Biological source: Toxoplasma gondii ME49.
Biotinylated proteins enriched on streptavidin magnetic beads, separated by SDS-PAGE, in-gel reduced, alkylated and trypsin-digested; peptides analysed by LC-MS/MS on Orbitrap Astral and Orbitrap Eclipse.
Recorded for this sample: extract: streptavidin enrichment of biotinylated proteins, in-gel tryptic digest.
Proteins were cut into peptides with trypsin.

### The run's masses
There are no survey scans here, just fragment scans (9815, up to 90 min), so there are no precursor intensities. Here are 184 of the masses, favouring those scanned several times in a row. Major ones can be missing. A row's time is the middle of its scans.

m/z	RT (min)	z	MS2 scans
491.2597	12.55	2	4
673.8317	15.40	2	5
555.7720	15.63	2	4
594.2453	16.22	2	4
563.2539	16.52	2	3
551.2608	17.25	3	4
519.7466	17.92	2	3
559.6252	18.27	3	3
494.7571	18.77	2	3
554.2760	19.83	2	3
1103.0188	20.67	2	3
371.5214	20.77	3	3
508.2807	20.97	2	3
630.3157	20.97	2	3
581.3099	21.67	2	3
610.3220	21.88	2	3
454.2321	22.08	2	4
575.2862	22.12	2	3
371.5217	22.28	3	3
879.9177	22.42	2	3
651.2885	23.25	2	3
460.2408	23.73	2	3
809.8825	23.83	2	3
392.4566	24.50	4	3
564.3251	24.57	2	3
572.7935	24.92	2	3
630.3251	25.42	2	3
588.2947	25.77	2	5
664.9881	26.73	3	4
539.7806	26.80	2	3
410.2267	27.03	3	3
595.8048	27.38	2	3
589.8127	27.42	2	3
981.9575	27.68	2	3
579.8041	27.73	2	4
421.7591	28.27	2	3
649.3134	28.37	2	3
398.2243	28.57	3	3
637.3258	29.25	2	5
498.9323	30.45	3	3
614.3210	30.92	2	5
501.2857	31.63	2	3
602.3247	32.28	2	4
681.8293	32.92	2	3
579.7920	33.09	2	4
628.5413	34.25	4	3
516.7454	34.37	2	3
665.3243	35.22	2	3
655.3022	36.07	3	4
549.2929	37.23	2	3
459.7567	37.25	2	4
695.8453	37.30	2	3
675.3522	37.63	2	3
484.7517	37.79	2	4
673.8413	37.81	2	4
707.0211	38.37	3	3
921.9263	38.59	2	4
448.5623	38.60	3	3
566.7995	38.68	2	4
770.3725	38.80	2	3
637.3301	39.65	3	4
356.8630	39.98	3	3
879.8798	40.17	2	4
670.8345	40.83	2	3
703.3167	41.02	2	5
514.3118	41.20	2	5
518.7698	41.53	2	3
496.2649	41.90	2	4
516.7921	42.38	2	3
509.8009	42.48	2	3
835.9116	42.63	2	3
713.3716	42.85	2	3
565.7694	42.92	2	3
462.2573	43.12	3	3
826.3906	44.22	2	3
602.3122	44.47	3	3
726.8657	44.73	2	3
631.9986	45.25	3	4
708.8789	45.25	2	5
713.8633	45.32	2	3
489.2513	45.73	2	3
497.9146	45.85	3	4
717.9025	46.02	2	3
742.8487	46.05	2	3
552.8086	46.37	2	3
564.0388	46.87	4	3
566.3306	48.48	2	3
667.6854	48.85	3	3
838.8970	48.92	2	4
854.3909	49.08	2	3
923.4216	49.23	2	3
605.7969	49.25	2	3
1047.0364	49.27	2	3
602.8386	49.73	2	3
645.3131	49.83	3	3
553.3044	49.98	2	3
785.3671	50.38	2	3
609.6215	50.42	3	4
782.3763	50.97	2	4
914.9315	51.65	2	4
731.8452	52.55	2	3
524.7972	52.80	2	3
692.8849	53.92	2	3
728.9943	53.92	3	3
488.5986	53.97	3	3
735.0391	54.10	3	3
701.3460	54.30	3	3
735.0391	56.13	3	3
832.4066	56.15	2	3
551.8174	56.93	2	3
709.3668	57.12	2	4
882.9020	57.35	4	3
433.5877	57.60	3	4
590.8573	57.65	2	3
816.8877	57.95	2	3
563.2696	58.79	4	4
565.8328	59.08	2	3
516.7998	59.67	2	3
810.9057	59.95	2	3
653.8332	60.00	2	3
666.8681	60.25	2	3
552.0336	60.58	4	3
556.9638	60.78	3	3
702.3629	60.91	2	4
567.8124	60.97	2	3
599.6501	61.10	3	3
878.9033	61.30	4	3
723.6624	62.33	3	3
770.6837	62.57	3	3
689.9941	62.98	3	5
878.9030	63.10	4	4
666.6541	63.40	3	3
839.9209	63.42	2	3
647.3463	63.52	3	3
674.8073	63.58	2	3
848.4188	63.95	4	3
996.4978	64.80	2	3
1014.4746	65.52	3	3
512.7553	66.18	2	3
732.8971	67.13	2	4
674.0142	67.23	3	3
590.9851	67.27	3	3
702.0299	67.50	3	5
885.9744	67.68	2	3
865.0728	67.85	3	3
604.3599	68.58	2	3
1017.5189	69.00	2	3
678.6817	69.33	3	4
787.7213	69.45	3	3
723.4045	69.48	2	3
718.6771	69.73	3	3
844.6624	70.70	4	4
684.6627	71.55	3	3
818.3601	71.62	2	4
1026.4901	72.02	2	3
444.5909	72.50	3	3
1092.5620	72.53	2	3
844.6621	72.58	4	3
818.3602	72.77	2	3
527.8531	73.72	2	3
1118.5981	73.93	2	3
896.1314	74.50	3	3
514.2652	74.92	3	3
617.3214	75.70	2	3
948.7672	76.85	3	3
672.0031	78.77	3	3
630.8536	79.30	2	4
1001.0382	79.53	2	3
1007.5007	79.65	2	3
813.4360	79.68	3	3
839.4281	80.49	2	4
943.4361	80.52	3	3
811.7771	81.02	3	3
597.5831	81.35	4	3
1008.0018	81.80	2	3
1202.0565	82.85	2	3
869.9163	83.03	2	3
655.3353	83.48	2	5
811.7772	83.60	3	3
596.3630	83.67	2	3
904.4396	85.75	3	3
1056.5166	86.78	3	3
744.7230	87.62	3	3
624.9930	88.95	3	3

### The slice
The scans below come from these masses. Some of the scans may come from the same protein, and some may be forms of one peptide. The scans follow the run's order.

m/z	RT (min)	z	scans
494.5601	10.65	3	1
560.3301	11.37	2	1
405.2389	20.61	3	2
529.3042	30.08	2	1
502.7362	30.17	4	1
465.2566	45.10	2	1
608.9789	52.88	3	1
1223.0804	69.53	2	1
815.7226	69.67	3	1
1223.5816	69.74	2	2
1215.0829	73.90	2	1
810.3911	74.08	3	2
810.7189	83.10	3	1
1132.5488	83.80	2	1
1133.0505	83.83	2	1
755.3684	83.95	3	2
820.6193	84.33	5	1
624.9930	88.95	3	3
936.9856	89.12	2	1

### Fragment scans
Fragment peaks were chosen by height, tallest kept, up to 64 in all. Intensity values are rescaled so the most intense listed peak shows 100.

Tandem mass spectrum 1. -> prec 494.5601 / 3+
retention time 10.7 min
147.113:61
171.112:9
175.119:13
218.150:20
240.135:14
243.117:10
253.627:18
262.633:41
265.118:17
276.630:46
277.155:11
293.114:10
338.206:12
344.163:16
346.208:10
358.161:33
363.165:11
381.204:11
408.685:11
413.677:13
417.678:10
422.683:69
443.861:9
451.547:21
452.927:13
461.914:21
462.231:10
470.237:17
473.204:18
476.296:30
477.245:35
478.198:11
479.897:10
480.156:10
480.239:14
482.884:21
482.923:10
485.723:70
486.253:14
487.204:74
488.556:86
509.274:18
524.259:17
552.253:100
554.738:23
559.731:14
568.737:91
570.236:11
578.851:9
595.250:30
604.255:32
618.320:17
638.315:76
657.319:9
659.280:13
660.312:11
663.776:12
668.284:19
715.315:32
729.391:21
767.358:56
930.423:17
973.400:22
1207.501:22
Assigned peaks: y1 +K = 147.113, y3 +AQ = 346.208, y4 +Y = 509.274, y5 +E = 638.315, y6 +E = 767.358, y7 +Y = 930.423, y10 3+ +REH = 451.547, b4 = 552.253, b4 2+ = 276.630, b5 +Y = 715.315, b5 2+ = 358.161, b6 2+ +E = 422.683, b7 +E = 973.400, b7 2+ = 487.204, b8 2+ +Y = 568.737, b9 +A = 1207.501, b9 2+ = 604.255, b10 2+ +Q = 668.284, b6-H2O 2+ = 413.677, b7-H2O 2+ = 478.198, b8-H2O 2+ = 559.731, b9-H2O 2+ = 595.250, b10-H2O 2+ = 659.280, a4 = 524.259, prec-H2O 3+ = 488.556, YE-CO internal = 265.118, YE internal = 293.114, YAQ internal = 363.165
Matches:
- EREHYEEYAQK	0.98

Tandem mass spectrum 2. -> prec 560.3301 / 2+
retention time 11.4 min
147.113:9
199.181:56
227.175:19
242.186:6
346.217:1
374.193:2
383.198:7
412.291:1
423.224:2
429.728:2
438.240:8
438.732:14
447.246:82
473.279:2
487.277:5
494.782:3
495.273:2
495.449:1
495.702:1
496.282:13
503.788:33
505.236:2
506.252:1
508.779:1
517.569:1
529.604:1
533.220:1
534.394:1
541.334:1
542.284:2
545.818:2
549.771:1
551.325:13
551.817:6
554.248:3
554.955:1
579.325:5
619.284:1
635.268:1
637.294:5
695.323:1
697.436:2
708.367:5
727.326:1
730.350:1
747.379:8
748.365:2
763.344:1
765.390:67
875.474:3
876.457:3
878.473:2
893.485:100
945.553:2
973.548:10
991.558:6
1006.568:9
Assigned peaks: y1 +K = 147.113, y3 +FE = 423.224, y4 +R = 579.325, y5 +E = 708.367, y6 +G = 765.390, y6 2+ = 383.198, y7 +K = 893.485, y7 2+ = 447.246, y8 +I = 1006.568, y8 2+ = 503.788, b2 +II = 227.175, b4 +KG = 412.291, b5 +E = 541.334, b6 +R = 697.436, b8 +FE = 973.548, b8 2+ = 487.277, y6-H2O = 747.379, y6-NH3 = 748.365, y6-H2O 2+ = 374.193, y7-H2O = 875.474, y7-NH3 = 876.457, y7-H2O 2+ = 438.240, y7-NH3 2+ = 438.732, y8-H2O 2+ = 494.782, y8-NH3 2+ = 495.273, a2 = 199.181, a8 = 945.553, prec-H2O 2+ = 551.325, prec-NH3 2+ = 551.817, IK internal = 242.186
Matches:
- IIKGERFEK	0.99

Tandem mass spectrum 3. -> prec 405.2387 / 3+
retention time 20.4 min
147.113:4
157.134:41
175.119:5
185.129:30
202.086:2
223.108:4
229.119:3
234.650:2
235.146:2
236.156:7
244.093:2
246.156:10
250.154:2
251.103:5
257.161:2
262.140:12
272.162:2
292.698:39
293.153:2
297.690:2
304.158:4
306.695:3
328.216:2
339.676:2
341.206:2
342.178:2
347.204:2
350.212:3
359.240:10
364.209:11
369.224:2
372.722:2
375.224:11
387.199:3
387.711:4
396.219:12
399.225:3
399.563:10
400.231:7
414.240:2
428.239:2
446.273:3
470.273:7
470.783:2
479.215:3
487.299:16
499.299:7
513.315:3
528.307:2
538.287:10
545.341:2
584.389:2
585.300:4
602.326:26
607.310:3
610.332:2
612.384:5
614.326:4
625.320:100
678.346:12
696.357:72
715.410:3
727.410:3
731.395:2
Assigned peaks: y1 +R = 175.119, y2 +A = 246.156, y3 +L = 359.240, y4 +Q = 487.299, y5 +D = 602.326, y6 +L = 715.410, y7 3+ +V = 272.162, b3 +RKD = 400.231, b4 +V = 499.299, b4 2+ = 250.154, b5 +L = 612.384, b5 2+ = 306.695, b6 +D = 727.410, b6 2+ = 364.209, b7 2+ +Q = 428.239, y4-NH3 = 470.273, y5-NH3 = 585.300, y5-NH3 2+ = 293.153, y7-NH3 2+ = 399.225, b5-H2O 2+ = 297.690, a5 = 584.389, prec-NH3 3+ = 399.563
Matches:
- RKDVLDQLAR	0.99

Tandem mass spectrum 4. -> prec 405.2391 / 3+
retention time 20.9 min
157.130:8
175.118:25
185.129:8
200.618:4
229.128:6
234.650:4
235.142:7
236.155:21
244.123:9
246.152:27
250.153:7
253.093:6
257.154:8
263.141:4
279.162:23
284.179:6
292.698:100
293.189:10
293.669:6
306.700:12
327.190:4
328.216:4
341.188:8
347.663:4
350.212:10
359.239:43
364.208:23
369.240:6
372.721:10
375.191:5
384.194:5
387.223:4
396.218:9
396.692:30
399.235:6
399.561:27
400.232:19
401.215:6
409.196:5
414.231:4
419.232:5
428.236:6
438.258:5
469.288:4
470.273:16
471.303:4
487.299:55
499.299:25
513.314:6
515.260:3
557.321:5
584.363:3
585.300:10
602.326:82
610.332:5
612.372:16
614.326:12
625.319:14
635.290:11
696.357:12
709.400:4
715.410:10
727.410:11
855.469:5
Same precursor as scan 3. The peaks in common include scan 3's b6 2+, b7 2+, y1, y2, y3, y4, y5 and y6.
Assigned peaks: y1 +R = 175.118, y2 +A = 246.152, y3 +L = 359.239, y4 +Q = 487.299, y5 +D = 602.326, y6 +L = 715.410, b3 +RKD = 400.232, b3 2+ = 200.618, b4 +V = 499.299, b4 2+ = 250.153, b5 2+ +L = 306.700, b6 +D = 727.410, b6 2+ = 364.208, b7 +Q = 855.469, b7 2+ = 428.236, y2-NH3 = 229.128, y4-H2O = 469.288, y4-NH3 = 470.273, y5-NH3 = 585.300, b6-H2O = 709.400, b7-H2O 2+ = 419.232, a4 = 471.303, prec-H2O 3+ = 399.235, prec-NH3 3+ = 399.561, LA internal = 185.129
Matches:
- RKDVLDQLAR	0.99

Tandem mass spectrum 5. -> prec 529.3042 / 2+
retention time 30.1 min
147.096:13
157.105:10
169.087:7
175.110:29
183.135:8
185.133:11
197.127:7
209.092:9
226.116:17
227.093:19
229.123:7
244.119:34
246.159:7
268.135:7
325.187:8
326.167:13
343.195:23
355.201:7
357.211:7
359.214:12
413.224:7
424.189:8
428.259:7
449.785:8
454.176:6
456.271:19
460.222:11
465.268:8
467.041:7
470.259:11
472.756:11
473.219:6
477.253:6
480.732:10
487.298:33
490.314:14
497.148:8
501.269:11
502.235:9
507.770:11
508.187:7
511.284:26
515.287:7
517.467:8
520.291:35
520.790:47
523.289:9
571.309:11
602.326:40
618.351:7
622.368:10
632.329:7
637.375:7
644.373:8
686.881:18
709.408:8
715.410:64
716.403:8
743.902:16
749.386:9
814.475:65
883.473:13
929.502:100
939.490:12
Compared with scan 3, this peptide measures about 156.10 Da lighter. Recurring here: that scan's y2, y4, y5 and y6. Moved by the same mass: scan 3's b4 to 343.195 (b3 here), b6 to 571.309 (b5 here).
Assigned peaks: y2 +AR = 246.159, y4 +QL = 487.298, y5 +D = 602.326, y6 +L = 715.410, y7 +V = 814.475, y8 +D = 929.502, b3 +KDV = 343.195, b5 +LD = 571.309, b2-H2O = 226.116, b3-H2O = 325.187, b3-NH3 = 326.167, prec-H2O 2+ = 520.291, prec-NH3 2+ = 520.790, LDQL internal = 470.259
Matches:
- KDVLDQLAR	0.99

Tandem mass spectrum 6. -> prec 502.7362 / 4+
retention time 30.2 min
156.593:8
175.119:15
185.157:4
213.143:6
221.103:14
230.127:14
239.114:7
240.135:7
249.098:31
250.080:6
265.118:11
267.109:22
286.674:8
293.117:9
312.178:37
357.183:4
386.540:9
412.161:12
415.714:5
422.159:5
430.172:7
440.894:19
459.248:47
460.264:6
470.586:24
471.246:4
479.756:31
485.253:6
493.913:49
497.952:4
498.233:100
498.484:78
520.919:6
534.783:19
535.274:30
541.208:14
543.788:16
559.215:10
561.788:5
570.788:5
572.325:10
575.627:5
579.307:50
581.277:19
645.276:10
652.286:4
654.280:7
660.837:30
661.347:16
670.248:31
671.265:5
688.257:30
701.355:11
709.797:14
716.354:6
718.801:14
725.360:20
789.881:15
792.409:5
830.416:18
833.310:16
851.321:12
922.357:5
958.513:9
Assigned peaks: y1 +R = 175.119, y2 +H = 312.178, y2 2+ = 156.593, y3 +F = 459.248, y3 2+ = 230.127, y4 +L = 572.325, y6 +EE = 830.416, y6 2+ = 415.714, y7 +K = 958.513, y7 2+ = 479.756, y8 2+ +Q = 543.788, y9 2+ +A = 579.307, y9 3+ = 386.540, y10 2+ +Y = 660.837, y10 3+ = 440.894, y11 2+ +E = 725.360, y12 2+ +E = 789.881, y13 3+ +Y = 581.277, b2 +EH = 267.109, b3 +Y = 430.172, b4 +E = 559.215, b5 +E = 688.257, b6 +Y = 851.321, b7 +A = 922.357, b10 2+ +QKE = 654.280, b11 2+ +E = 718.801, y7-NH3 2+ = 471.246, y8-H2O 2+ = 534.783, y8-NH3 2+ = 535.274, y9-NH3 2+ = 570.788, y11-H2O 2+ = 716.354, b2-H2O = 249.098, b3-H2O = 412.161, b4-H2O = 541.208, b5-H2O = 670.248, b6-H2O = 833.310, b10-H2O 2+ = 645.276, b11-H2O 2+ = 709.797, a2 = 239.114, prec-H2O 4+ = 498.233, prec-NH3 4+ = 498.484, YEE internal = 422.159
Matches:
- EHYEEYAQKEELFHR	0.99

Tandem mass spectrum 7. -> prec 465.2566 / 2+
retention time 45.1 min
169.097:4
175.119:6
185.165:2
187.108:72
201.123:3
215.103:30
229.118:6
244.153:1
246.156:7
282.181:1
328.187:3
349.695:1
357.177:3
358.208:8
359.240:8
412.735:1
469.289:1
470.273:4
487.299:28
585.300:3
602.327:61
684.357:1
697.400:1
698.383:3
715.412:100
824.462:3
Relative to scan 5, this peptide measures about 128.10 Da lighter. The peaks in common include scan 5's y2, y4, y5 and y6. Shifted by that mass: scan 5's b3 to 215.103 (b2 here).
Assigned peaks: y1 +R = 175.119, y2 +A = 246.156, y3 +L = 359.240, y4 +Q = 487.299, y4 2+ = 244.153, y5 +D = 602.327, y6 +L = 715.412, y6 2+ = 358.208, b2 +DV = 215.103, b3 +L = 328.187, b6 +DQL = 684.357, y4-H2O = 469.289, y4-NH3 = 470.273, y5-NH3 = 585.300, y6-H2O = 697.400, y6-NH3 = 698.383, y6-NH3 2+ = 349.695, a2 = 187.108, LD-CO internal = 201.123, LD internal = 229.118, LDQ internal = 357.177
Matches:
- DVLDQLAR	0.99

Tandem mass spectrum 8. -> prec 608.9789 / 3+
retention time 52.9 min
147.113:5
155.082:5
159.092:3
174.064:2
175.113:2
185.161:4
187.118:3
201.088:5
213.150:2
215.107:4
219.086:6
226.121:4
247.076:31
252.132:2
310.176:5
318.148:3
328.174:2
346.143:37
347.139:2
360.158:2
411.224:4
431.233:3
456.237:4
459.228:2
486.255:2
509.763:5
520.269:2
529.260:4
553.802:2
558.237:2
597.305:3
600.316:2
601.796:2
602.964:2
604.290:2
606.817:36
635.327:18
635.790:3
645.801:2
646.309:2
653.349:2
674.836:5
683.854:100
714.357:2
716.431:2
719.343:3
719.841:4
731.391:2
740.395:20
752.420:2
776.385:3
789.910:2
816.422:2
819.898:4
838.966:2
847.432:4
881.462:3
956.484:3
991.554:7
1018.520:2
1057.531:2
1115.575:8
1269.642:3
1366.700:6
Assigned peaks: y1 +K = 147.113, y2 +Y = 310.176, y3 +T = 411.224, y5 +LE = 653.349, y6 +V = 752.420, y7 +E = 881.462, y8 +H = 1018.520, y8 2+ = 509.763, y9 +P = 1115.575, y10 2+ +P = 606.817, y11 +G = 1269.642, y11 2+ = 635.327, y12 +P = 1366.700, y12 2+ = 683.854, y13 2+ +L = 740.395, b2 +MD = 247.076, b3 +V = 346.143, b4 +L = 459.228, y13-H2O 2+ = 731.391, a3 = 318.148, a4 = 431.233, PG internal = 155.082, PGP internal = 252.132
Matches:
- MDVLPGPPHEVLETYK	0.99

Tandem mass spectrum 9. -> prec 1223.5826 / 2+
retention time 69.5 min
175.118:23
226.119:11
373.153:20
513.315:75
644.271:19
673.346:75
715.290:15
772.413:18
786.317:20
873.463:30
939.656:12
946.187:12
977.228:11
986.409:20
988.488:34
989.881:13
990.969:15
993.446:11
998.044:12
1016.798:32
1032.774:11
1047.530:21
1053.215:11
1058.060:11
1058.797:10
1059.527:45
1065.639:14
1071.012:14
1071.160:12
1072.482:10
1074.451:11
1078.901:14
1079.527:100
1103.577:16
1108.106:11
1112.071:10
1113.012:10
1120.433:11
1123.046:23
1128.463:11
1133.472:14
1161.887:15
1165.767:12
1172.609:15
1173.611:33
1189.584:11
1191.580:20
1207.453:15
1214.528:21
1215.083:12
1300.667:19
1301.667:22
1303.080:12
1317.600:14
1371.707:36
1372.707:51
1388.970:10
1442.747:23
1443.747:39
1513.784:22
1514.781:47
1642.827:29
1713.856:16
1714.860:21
Assigned peaks: y1 +R = 175.118, y4 +PQI = 513.315, y5 +C(+57.02) = 673.346, y6 +V = 772.413, y7 +T = 873.463, y8 +D = 988.488, y9 +A = 1059.527, y10 +L = 1172.609, y11 +Q = 1300.667, y12 +A = 1371.707, y13 +A = 1442.747, y14 +A = 1513.784, y15 +E = 1642.827, y16 +A = 1713.856, b11 = 1074.451, b8-NH3 = 786.317, b12-NH3 = 1128.463, PQM(+15.99) internal = 373.153, PQM(+15.99)AAE internal = 644.271, y10 13C = 1173.611, y11 13C = 1301.667, y12 13C = 1372.707, y13 13C = 1443.747, y14 13C = 1514.781, y16 13C = 1714.860
Matches:
- NSSPQM(+15.99)AAEAAAQLADTVC(+57.02)PQIR selected as M+1	0.99

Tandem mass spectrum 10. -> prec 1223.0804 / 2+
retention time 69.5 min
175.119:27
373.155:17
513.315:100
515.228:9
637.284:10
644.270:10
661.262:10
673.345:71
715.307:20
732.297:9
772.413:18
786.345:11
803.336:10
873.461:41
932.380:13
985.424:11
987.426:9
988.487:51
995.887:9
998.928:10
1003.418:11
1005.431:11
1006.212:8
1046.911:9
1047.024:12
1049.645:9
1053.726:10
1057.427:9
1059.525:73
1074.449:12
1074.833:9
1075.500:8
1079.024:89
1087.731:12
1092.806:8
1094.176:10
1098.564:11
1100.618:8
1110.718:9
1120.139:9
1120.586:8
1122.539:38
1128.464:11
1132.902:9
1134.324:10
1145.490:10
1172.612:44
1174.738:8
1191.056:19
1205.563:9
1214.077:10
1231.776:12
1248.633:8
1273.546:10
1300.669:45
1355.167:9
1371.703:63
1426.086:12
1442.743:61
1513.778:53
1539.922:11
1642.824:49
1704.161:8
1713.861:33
Assigned peaks: y1 +R = 175.119, y4 +PQI = 513.315, y5 +C(+57.02) = 673.345, y6 +V = 772.413, y7 +T = 873.461, y8 +D = 988.487, y9 +A = 1059.525, y10 +L = 1172.612, y11 +Q = 1300.669, y12 +A = 1371.703, y13 +A = 1442.743, y14 +A = 1513.778, y15 +E = 1642.824, y16 +A = 1713.861, y20 2+ = 1079.024, y21 2+ +S = 1122.539, b6 = 661.262, b7 +A = 732.297, b8 +A = 803.336, b9 +E = 932.380, b10 +A = 1003.418, b11 +A = 1074.449, b12 +A = 1145.490, b13 +Q = 1273.546, y20-CH4SO 2+ = 1047.024, b11-NH3 = 1057.427, b12-NH3 = 1128.464, prec-H2O 2+ = 1214.077, PQM(+15.99) internal = 373.155, PQM(+15.99)AA internal = 515.228, PQM(+15.99)AAE internal = 644.270
Matches:
- NSSPQM(+15.99)AAEAAAQLADTVC(+57.02)PQIR	0.99

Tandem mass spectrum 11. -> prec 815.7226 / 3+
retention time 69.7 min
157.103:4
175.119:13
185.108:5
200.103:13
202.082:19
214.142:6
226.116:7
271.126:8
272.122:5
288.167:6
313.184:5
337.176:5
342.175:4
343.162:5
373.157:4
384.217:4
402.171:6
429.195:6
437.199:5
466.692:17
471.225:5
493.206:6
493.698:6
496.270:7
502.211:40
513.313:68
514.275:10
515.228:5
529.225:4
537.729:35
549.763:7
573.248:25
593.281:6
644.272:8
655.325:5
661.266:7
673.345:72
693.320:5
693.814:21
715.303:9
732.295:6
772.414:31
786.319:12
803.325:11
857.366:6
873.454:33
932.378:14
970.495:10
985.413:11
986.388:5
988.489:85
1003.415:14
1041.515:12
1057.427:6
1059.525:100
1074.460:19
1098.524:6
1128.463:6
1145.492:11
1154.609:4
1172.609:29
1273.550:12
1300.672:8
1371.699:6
Same neutral mass as scan 10, at another charge and at about the same time. Recurring here: scan 10's y5, y6, y7, y8, y9, y10, y11 and y12.
Assigned peaks: y1 +R = 175.119, y4 +PQI = 513.313, y5 +C(+57.02) = 673.345, y5 2+ = 337.176, y6 +V = 772.414, y7 +T = 873.454, y8 +D = 988.489, y9 +A = 1059.525, y10 +L = 1172.609, y11 +Q = 1300.672, y12 +A = 1371.699, b2 +NS = 202.082, b6 = 661.266, b7 +A = 732.295, b8 +A = 803.325, b9 +E = 932.378, b10 +A = 1003.415, b11 +A = 1074.460, b12 +A = 1145.492, b13 +Q = 1273.550, y9-H2O = 1041.515, y10-H2O = 1154.609, b8-NH3 = 786.319, b10-H2O = 985.413, b10-NH3 = 986.388, b11-NH3 = 1057.427, b12-NH3 = 1128.463, AQ internal = 200.103, PQ internal = 226.116, SSP internal = 272.122, AAAQ internal = 342.175, AAEA internal = 343.162, PQM(+15.99) internal = 373.157, PQM(+15.99)AA internal = 515.228, PQM(+15.99)AAE internal = 644.272
Matches:
- NSSPQM(+15.99)AAEAAAQLADTVC(+57.02)PQIR	0.99

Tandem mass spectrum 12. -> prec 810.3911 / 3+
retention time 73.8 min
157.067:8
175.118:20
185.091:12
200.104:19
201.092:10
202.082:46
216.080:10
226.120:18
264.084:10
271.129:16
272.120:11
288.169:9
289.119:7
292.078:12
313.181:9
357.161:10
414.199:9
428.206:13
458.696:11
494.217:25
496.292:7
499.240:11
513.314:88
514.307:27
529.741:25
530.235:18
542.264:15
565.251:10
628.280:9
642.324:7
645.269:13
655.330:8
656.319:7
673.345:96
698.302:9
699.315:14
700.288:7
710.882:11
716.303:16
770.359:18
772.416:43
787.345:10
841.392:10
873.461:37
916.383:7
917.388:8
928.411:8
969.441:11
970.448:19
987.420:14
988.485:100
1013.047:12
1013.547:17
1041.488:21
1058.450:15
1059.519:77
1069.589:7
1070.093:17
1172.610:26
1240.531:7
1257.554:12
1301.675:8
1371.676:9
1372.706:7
Compared with scan 11, the neutral mass is about 15.99 Da lighter. The peaks in common include scan 11's y1, y4, y5, y6, y7, y8, y9 and y10. Shifted by that mass: that scan's b6 to 645.269, b7 to 716.303, b8 to 787.345, b9 to 916.383, b10 to 987.420.
Assigned peaks: y1 +R = 175.118, y4 +PQI = 513.314, y5 +C(+57.02) = 673.345, y6 +V = 772.416, y7 +T = 873.461, y8 +D = 988.485, y9 +A = 1059.519, y10 +L = 1172.610, b2 +NS = 202.082, b6 = 645.269, b7 +A = 716.303, b8 +A = 787.345, b9 +E = 916.383, b10 +A = 987.420, b11 +A = 1058.450, b13 +AQ = 1257.554, y4-NH3 = 496.292, y5-NH3 = 656.319, y11-NH3 2+ = 642.324, b13-NH3 = 1240.531, SP internal = 185.091, AQ internal = 200.104, PQ internal = 226.120, PQM internal = 357.161, PQMAAE internal = 628.280, b9 13C = 917.388
Matches:
- NSSPQMAAEAAAQLADTVC(+57.02)PQIR	0.99

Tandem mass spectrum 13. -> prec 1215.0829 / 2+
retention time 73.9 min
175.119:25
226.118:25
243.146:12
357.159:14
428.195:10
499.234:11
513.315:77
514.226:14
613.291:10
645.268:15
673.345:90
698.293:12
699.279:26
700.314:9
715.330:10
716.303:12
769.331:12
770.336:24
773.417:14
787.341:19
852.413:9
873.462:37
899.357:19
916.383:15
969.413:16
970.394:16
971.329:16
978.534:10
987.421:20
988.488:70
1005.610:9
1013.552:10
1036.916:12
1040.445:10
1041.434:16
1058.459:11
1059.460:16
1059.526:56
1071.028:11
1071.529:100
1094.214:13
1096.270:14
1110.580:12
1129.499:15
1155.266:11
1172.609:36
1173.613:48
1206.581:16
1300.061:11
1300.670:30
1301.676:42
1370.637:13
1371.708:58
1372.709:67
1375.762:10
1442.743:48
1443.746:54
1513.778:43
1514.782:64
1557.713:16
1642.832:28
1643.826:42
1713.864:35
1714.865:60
Same neutral mass as scan 12, in a different charge state and at about the same time. Recurring here: that scan's b11, y1, y4, y5, y7, y8, y9 and y10.
Assigned peaks: y1 +R = 175.119, y4 +PQI = 513.315, y5 +C(+57.02) = 673.345, y7 +TV = 873.462, y8 +D = 988.488, y9 +A = 1059.526, y10 +L = 1172.609, y11 +Q = 1300.670, y12 +A = 1371.708, y13 +A = 1442.743, y14 +A = 1513.778, y15 +E = 1642.832, y16 +A = 1713.864, y20 2+ = 1071.028, b5 = 514.226, b6 +M = 645.268, b7 +A = 716.303, b8 +A = 787.341, b9 +E = 916.383, b10 +A = 987.421, b11 +A = 1058.459, b12 +A = 1129.499, b14 +QL = 1370.637, b7-H2O = 698.293, b7-NH3 = 699.279, b8-H2O = 769.331, b9-NH3 = 899.357, b10-H2O = 969.413, b10-NH3 = 970.394, b11-H2O = 1040.445, b11-NH3 = 1041.434, PQ internal = 226.118, PQM internal = 357.159, PQMA internal = 428.195, C(+57.02)PQI internal = 499.234, y10 13C = 1173.613, y11 13C = 1301.676, y12 13C = 1372.709, y13 13C = 1443.746, y14 13C = 1514.782, y15 13C = 1643.826, y16 13C = 1714.865
Matches:
- NSSPQMAAEAAAQLADTVC(+57.02)PQIR	0.99

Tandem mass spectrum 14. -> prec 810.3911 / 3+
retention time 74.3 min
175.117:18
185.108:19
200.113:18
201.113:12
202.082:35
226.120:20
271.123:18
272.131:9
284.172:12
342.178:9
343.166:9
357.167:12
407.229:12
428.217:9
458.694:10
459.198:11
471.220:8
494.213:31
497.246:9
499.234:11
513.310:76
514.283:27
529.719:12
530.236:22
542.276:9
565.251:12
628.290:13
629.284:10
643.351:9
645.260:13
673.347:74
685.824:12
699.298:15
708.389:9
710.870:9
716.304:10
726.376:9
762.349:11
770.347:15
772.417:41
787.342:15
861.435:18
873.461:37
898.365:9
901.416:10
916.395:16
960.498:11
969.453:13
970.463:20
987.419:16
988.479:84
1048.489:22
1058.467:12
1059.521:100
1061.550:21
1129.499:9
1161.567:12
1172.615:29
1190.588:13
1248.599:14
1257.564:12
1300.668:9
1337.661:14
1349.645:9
The same precursor as scan 12. The peaks in common include scan 12's y1, y4, y5, y6, y7, y8, y9 and y10.
Assigned peaks: y1 +R = 175.117, y4 +PQI = 513.310, y5 +C(+57.02) = 673.347, y6 +V = 772.417, y7 +T = 873.461, y8 +D = 988.479, y9 +A = 1059.521, y10 +L = 1172.615, y11 +Q = 1300.668, b2 +NS = 202.082, b6 = 645.260, b7 +A = 716.304, b8 +A = 787.342, b9 +E = 916.395, b10 +A = 987.419, b11 +A = 1058.467, b12 +A = 1129.499, b13 +Q = 1257.564, y8-H2O = 970.463, b9-H2O = 898.365, PQ internal = 226.120, AAAQ internal = 342.178, QLAD internal = 428.217, C(+57.02)PQI internal = 499.234
Matches:
- NSSPQMAAEAAAQLADTVC(+57.02)PQIR	0.99

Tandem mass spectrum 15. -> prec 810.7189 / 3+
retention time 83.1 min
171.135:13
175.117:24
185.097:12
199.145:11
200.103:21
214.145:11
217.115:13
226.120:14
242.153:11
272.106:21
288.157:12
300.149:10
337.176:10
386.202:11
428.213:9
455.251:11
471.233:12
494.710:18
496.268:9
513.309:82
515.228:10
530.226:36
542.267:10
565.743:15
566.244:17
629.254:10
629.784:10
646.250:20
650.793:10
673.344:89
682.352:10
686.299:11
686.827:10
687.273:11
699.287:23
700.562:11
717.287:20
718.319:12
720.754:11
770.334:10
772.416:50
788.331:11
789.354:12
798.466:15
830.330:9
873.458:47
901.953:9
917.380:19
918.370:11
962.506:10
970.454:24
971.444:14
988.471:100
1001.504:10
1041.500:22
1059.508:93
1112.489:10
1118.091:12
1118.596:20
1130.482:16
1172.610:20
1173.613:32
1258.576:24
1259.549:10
Relative to scan 12, this peptide measures about 0.98 Da heavier. Recurring here: scan 12's y1, y4, y5, y6, y7, y8, y9 and y10. Moved by the same mass: that scan's b6 to 646.250, b7 to 717.287, b8 to 788.331, b9 to 917.380.
Assigned peaks: y1 +R = 175.117, y4 +PQI = 513.309, y5 +C(+57.02) = 673.344, y5 2+ = 337.176, y6 +V = 772.416, y7 +T = 873.458, y8 +D = 988.471, y9 +A = 1059.508, y10 +L = 1172.610, b6 = 646.250, b7 +A = 717.287, b8 +A = 788.331, b9 +E = 917.380, b12 +AAA = 1130.482, y8-NH3 = 971.444, y9-H2O = 1041.500, b7-H2O = 699.287, b12-H2O = 1112.489, AQ internal = 200.103, PQ internal = 226.120, QLAD internal = 428.213
Matches:
- N(+0.98)SSPQMAAEAAAQLADTVC(+57.02)PQIR	0.90
- NSSPQ(+0.98)MAAEAAAQLADTVC(+57.02)PQIR	0.05
The site of the modification is ambiguous.

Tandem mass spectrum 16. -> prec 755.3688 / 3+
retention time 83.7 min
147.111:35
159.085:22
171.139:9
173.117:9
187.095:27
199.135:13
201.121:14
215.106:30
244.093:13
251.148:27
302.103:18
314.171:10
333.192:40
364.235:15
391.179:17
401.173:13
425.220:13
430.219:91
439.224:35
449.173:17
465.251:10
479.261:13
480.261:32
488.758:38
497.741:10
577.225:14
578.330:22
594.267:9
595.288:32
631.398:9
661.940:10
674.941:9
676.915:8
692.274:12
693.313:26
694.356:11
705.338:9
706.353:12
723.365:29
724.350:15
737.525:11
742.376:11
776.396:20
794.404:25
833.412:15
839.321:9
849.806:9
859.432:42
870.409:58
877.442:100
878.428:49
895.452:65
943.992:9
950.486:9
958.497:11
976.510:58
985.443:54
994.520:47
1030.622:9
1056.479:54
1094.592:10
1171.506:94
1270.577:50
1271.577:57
Assigned peaks: y1 +K = 147.111, y2 +W = 333.192, y3 +F = 480.261, y4 +D = 595.288, y6 +FQ = 870.409, y7 +D = 985.443, y8 +A = 1056.479, y9 +D = 1171.506, y10 +V = 1270.577, b2 +LH = 251.148, b3 +I = 364.235, b4 +D = 479.261, b5 +V = 578.330, b7 +DT = 794.404, b8 +T = 895.452, b9 +V = 994.520, y5-H2O = 705.338, b7-H2O = 776.396, b8-H2O = 877.442, b8-H2O 2+ = 439.224, b9-H2O = 976.510, b9-H2O 2+ = 488.758, QD internal = 244.093, VVD internal = 314.171, y10 13C = 1271.577
Matches:
- LHIDVDTTVVDADFQDFWK	0.99

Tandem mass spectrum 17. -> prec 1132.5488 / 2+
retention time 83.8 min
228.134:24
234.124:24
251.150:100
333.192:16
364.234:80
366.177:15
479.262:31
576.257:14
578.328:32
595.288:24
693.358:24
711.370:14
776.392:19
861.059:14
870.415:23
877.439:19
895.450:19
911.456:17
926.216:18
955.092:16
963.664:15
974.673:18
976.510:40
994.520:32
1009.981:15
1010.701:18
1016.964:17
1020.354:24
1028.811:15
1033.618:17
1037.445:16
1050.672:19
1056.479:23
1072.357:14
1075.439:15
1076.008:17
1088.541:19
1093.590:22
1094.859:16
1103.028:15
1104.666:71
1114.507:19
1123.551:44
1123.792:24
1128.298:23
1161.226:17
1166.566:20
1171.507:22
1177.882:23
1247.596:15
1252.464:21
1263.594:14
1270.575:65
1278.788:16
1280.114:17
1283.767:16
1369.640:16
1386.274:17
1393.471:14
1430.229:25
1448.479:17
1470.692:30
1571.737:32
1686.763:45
Same neutral mass as scan 16, at another charge and at about the same time. The peaks in common include that scan's b8, b9, y2, y4, y6, y8, y9 and y10.
Assigned peaks: y2 +WK = 333.192, y4 +DF = 595.288, y6 +FQ = 870.415, y8 +AD = 1056.479, y9 +D = 1171.507, y10 +V = 1270.575, y11 +V = 1369.640, y12 +T = 1470.692, y13 +T = 1571.737, y14 +D = 1686.763, y18 2+ = 1076.008, b2 +LH = 251.150, b3 +I = 364.234, b4 +D = 479.262, b5 +V = 578.328, b6 +D = 693.358, b8 +TT = 895.450, b9 +V = 994.520, b10 +V = 1093.590, b7-H2O = 776.392, b8-H2O = 877.439, b9-H2O = 976.510, prec-H2O 2+ = 1123.551, HID internal = 366.177
Matches:
- LHIDVDTTVVDADFQDFWK	0.99

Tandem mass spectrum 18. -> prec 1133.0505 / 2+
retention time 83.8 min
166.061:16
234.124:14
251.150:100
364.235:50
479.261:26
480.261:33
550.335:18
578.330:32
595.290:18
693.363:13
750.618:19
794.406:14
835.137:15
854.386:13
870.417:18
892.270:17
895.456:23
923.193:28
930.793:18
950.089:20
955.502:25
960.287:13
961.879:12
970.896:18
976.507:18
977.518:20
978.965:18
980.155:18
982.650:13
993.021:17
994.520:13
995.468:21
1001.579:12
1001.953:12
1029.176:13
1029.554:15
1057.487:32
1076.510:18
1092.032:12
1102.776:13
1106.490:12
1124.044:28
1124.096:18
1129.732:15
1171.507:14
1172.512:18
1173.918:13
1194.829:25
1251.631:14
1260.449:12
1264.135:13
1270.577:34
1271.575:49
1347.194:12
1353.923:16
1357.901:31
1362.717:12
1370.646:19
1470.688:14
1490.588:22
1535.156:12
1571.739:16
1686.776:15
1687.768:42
Assigned peaks: y3 +FWK = 480.261, y4 +D = 595.290, y6 +FQ = 870.417, y9 +DAD = 1171.507, y10 +V = 1270.577, y12 +TV = 1470.688, y13 +T = 1571.739, y14 +D = 1686.776, b2 +LH = 251.150, b3 +I = 364.235, b4 +D = 479.261, b5 +V = 578.330, b6 +D = 693.363, b7 +T = 794.406, b8 +T = 895.456, b9 +V = 994.520, b9-H2O = 976.507, a5 = 550.335, prec-NH3 2+ = 1124.044, b9-H2O 13C = 977.518, y9 13C = 1172.512, y10 13C = 1271.575, y14 13C = 1687.768
Matches:
- LHIDVDTTVVDADFQDFWK selected as M+1	0.99

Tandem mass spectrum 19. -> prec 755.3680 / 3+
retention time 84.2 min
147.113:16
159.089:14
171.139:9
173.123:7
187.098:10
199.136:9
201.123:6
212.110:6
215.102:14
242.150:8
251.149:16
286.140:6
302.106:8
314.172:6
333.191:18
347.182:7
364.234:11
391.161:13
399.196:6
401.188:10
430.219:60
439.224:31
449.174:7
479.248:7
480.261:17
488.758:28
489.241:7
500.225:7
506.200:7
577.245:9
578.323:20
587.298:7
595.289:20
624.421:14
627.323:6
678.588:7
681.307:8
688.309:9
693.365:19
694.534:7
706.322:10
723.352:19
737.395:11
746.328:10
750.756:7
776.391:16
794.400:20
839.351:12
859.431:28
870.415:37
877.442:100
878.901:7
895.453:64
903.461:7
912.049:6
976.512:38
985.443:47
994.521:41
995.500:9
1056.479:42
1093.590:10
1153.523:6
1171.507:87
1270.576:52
The same neutral mass as scan 17, in a different charge state and at about the same time. The peaks in common include scan 17's b9, b10, y2, y4, y6, y8, y9 and y10.
Assigned peaks: y1 +K = 147.113, y2 +W = 333.191, y3 +F = 480.261, y4 +D = 595.289, y5 +Q = 723.352, y6 +F = 870.415, y7 +D = 985.443, y8 +A = 1056.479, y9 +D = 1171.507, y10 +V = 1270.576, b2 +LH = 251.149, b3 +I = 364.234, b6 2+ +DVD = 347.182, b7 +T = 794.400, b8 +T = 895.453, b9 +V = 994.521, b10 +V = 1093.590, y5-NH3 = 706.322, b7-H2O = 776.391, b8-H2O = 877.442, b8-H2O 2+ = 439.224, b9-H2O = 976.512, b9-H2O 2+ = 488.758, TV internal = 201.123, DV internal = 215.102, VDA internal = 286.140, VVD internal = 314.172, DFQ internal = 391.161, QDFW internal = 577.245
Matches:
- LHIDVDTTVVDADFQDFWK	0.99

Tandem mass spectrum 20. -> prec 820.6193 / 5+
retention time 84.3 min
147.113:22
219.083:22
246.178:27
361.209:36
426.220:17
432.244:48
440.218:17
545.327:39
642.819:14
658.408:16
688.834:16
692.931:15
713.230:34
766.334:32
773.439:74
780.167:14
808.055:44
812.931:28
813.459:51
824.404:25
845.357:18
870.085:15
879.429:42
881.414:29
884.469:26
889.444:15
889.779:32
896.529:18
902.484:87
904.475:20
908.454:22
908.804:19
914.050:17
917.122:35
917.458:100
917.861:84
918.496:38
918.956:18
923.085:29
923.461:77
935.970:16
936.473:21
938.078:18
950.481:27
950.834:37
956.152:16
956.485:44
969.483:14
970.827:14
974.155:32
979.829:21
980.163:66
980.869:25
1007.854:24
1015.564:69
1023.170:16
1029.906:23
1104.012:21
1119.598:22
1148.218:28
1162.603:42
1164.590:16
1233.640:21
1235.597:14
Assigned peaks: y1 +K = 147.113, y2 +V = 246.178, y3 +D = 361.209, y4 +A = 432.244, y5 +I = 545.327, y6 +L = 658.408, y7 +D = 773.439, y8 +E = 902.484, y9 +L = 1015.564, y10 +M(+15.99) = 1162.603, y11 +A = 1233.640, b6 = 766.334, b7 +L = 879.429, b7 2+ = 440.218, b21 2+ = 1235.597, b23 3+ +PV = 889.444, b25 3+ +TV = 956.152, b26 3+ +A = 979.829, y8-H2O = 884.469, b23 3+ 13C = 889.779, b25 3+ 13C = 956.485, b26 3+ 13C = 980.163
Matches:
- FEKM(+15.99)DVLPGPPHEVLETYKNEPVTVAM(+15.99)LEDLIADVK	0.90

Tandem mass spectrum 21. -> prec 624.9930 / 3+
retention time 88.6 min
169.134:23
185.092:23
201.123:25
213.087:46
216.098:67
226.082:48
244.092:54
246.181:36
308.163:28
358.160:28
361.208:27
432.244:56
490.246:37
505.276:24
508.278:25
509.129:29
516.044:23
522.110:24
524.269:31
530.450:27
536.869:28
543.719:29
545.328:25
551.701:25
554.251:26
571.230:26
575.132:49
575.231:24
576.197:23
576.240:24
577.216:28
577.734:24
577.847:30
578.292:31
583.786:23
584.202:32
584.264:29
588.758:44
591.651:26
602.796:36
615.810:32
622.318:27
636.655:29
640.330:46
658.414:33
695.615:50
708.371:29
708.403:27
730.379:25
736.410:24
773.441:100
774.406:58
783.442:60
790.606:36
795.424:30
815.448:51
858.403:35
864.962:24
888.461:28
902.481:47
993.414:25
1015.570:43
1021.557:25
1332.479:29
Against scan 20, the neutral mass is about 2226.10 Da lighter. The peaks in common include scan 20's y2, y3, y4, y5, y6, y7, y8 and y9.
Assigned peaks: y2 +VK = 246.181, y3 +D = 361.208, y4 +A = 432.244, y5 +I = 545.328, y6 +L = 658.414, y7 +D = 773.441, y8 +E = 902.481, y9 +L = 1015.570, y15 2+ = 815.448, b2 +NE = 244.092, b6 = 640.330, b8 +AM(+15.99) = 858.403, y13-H2O 2+ = 708.371, y15-CH4SO 2+ = 783.442, b2-H2O = 226.082, b6-H2O = 622.318, a2 = 216.098, LED internal = 358.160
Matches:
- NEPVTVAM(+15.99)LEDLIADVK	0.99

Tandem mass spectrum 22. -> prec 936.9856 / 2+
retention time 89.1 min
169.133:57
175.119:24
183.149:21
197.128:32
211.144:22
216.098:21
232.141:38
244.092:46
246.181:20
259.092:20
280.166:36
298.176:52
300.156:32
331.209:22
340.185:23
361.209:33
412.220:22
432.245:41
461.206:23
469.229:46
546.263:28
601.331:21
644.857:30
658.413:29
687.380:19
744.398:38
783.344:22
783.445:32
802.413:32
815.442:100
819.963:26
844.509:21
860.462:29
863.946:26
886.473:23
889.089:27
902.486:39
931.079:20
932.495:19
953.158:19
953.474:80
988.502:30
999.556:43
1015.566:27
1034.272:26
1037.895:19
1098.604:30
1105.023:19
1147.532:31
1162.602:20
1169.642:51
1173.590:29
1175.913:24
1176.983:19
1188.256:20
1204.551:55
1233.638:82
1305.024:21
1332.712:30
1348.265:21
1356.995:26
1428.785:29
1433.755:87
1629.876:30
The same neutral mass as scan 21, at another charge. Recurring here: scan 21's b2, y2, y3, y4, y6, y8, y9 and y15 2+.
Assigned peaks: y2 +VK = 246.181, y3 +D = 361.209, y4 +A = 432.245, y6 +LI = 658.413, y8 +ED = 902.486, y9 +L = 1015.566, y10 +M(+15.99) = 1162.602, y11 +A = 1233.638, y12 +V = 1332.712, y13 +T = 1433.755, y15 +PV = 1629.876, y15 2+ = 815.442, b2 +NE = 244.092, y10-CH4SO = 1098.604, y11-CH4SO = 1169.642, y15-CH4SO 2+ = 783.445, b9-H2O = 953.474, a2 = 216.098, PVT-H2O internal = 280.166, PVT internal = 298.176, IAD internal = 300.156, AM(+15.99)LE internal = 461.206
Matches:
- NEPVTVAM(+15.99)LEDLIADVK	0.99

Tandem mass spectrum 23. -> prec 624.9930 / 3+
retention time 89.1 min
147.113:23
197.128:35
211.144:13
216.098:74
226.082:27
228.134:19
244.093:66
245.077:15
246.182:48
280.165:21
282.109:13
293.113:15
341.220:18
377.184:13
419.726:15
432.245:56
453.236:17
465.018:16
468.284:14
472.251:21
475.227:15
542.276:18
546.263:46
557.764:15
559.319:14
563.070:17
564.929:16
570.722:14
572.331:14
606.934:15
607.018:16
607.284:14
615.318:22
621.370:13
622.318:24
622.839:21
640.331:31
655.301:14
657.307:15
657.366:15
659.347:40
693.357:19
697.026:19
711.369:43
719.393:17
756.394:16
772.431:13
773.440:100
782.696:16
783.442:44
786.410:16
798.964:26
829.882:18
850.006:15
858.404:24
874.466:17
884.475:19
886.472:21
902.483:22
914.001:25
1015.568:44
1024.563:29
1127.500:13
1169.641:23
Same precursor as scan 21. Recurring here: that scan's b2, b6, b8, y2, y4, y7, y8 and y9.
Assigned peaks: y1 +K = 147.113, y2 +V = 246.182, y4 +AD = 432.245, y7 +DLI = 773.440, y8 +E = 902.483, y9 +L = 1015.568, b2 +NE = 244.093, b6 = 640.331, b7 +A = 711.369, b8 +M(+15.99) = 858.404, y8-H2O = 884.475, y11-CH4SO = 1169.641, b2-H2O = 226.082, b6-H2O = 622.318, b7-H2O = 693.357, a2 = 216.098, PV internal = 197.128, ED internal = 245.077, PVTVA internal = 468.284, PVTVAM(+15.99) internal = 615.318
Matches:
- NEPVTVAM(+15.99)LEDLIADVK	0.99

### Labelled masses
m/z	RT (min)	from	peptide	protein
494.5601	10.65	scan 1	EREHYEEYAQK	Splicing factor Cactin (S8GPP8)
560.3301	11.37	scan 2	IIKGERFEK	Splicing factor Cactin (S8GPP8)
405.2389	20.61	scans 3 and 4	RKDVLDQLAR	Splicing factor Cactin (S8GPP8)
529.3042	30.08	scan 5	KDVLDQLAR	Splicing factor Cactin (S8GPP8)
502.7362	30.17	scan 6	EHYEEYAQKEELFHR	Splicing factor Cactin (S8GPP8)
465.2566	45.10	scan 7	DVLDQLAR	Splicing factor Cactin (S8GPP8)
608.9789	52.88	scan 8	MDVLPGPPHEVLETYK	Splicing factor Cactin (S8GPP8)
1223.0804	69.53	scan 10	NSSPQM(+15.99)AAEAAAQLADTVC(+57.02)PQIR	Splicing factor Cactin (S8GPP8)
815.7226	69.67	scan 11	NSSPQM(+15.99)AAEAAAQLADTVC(+57.02)PQIR	Splicing factor Cactin (S8GPP8)
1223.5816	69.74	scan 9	NSSPQM(+15.99)AAEAAAQLADTVC(+57.02)PQIR selected as M+1	Splicing factor Cactin (S8GPP8)
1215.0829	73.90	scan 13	NSSPQMAAEAAAQLADTVC(+57.02)PQIR	Splicing factor Cactin (S8GPP8)
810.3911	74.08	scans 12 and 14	NSSPQMAAEAAAQLADTVC(+57.02)PQIR	Splicing factor Cactin (S8GPP8)
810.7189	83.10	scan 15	N(+0.98)SSPQMAAEAAAQLADTVC(+57.02)PQIR (site uncertain)	Splicing factor Cactin (S8GPP8)
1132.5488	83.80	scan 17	LHIDVDTTVVDADFQDFWK	Splicing factor Cactin (S8GPP8)
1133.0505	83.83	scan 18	LHIDVDTTVVDADFQDFWK selected as M+1	Splicing factor Cactin (S8GPP8)
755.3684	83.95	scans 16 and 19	LHIDVDTTVVDADFQDFWK	Splicing factor Cactin (S8GPP8)
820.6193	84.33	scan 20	FEKM(+15.99)DVLPGPPHEVLETYKNEPVTVAM(+15.99)LEDLIADVK	Splicing factor Cactin (S8GPP8)
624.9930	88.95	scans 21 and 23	NEPVTVAM(+15.99)LEDLIADVK	Splicing factor Cactin (S8GPP8)
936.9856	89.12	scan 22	NEPVTVAM(+15.99)LEDLIADVK	Splicing factor Cactin (S8GPP8)

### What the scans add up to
- Scans 1, 2, 3, 4, 5, 6, 7, 8, 9, 10, 11, 12, 13, 14, 15, 16, 17, 18, 19, 20, 21, 22 and 23: 11 peptides of Splicing factor Cactin (TGME49_244380, S8GPP8). These scans cover residues 144-160, 188-248 and 264-296 of its 688 residues.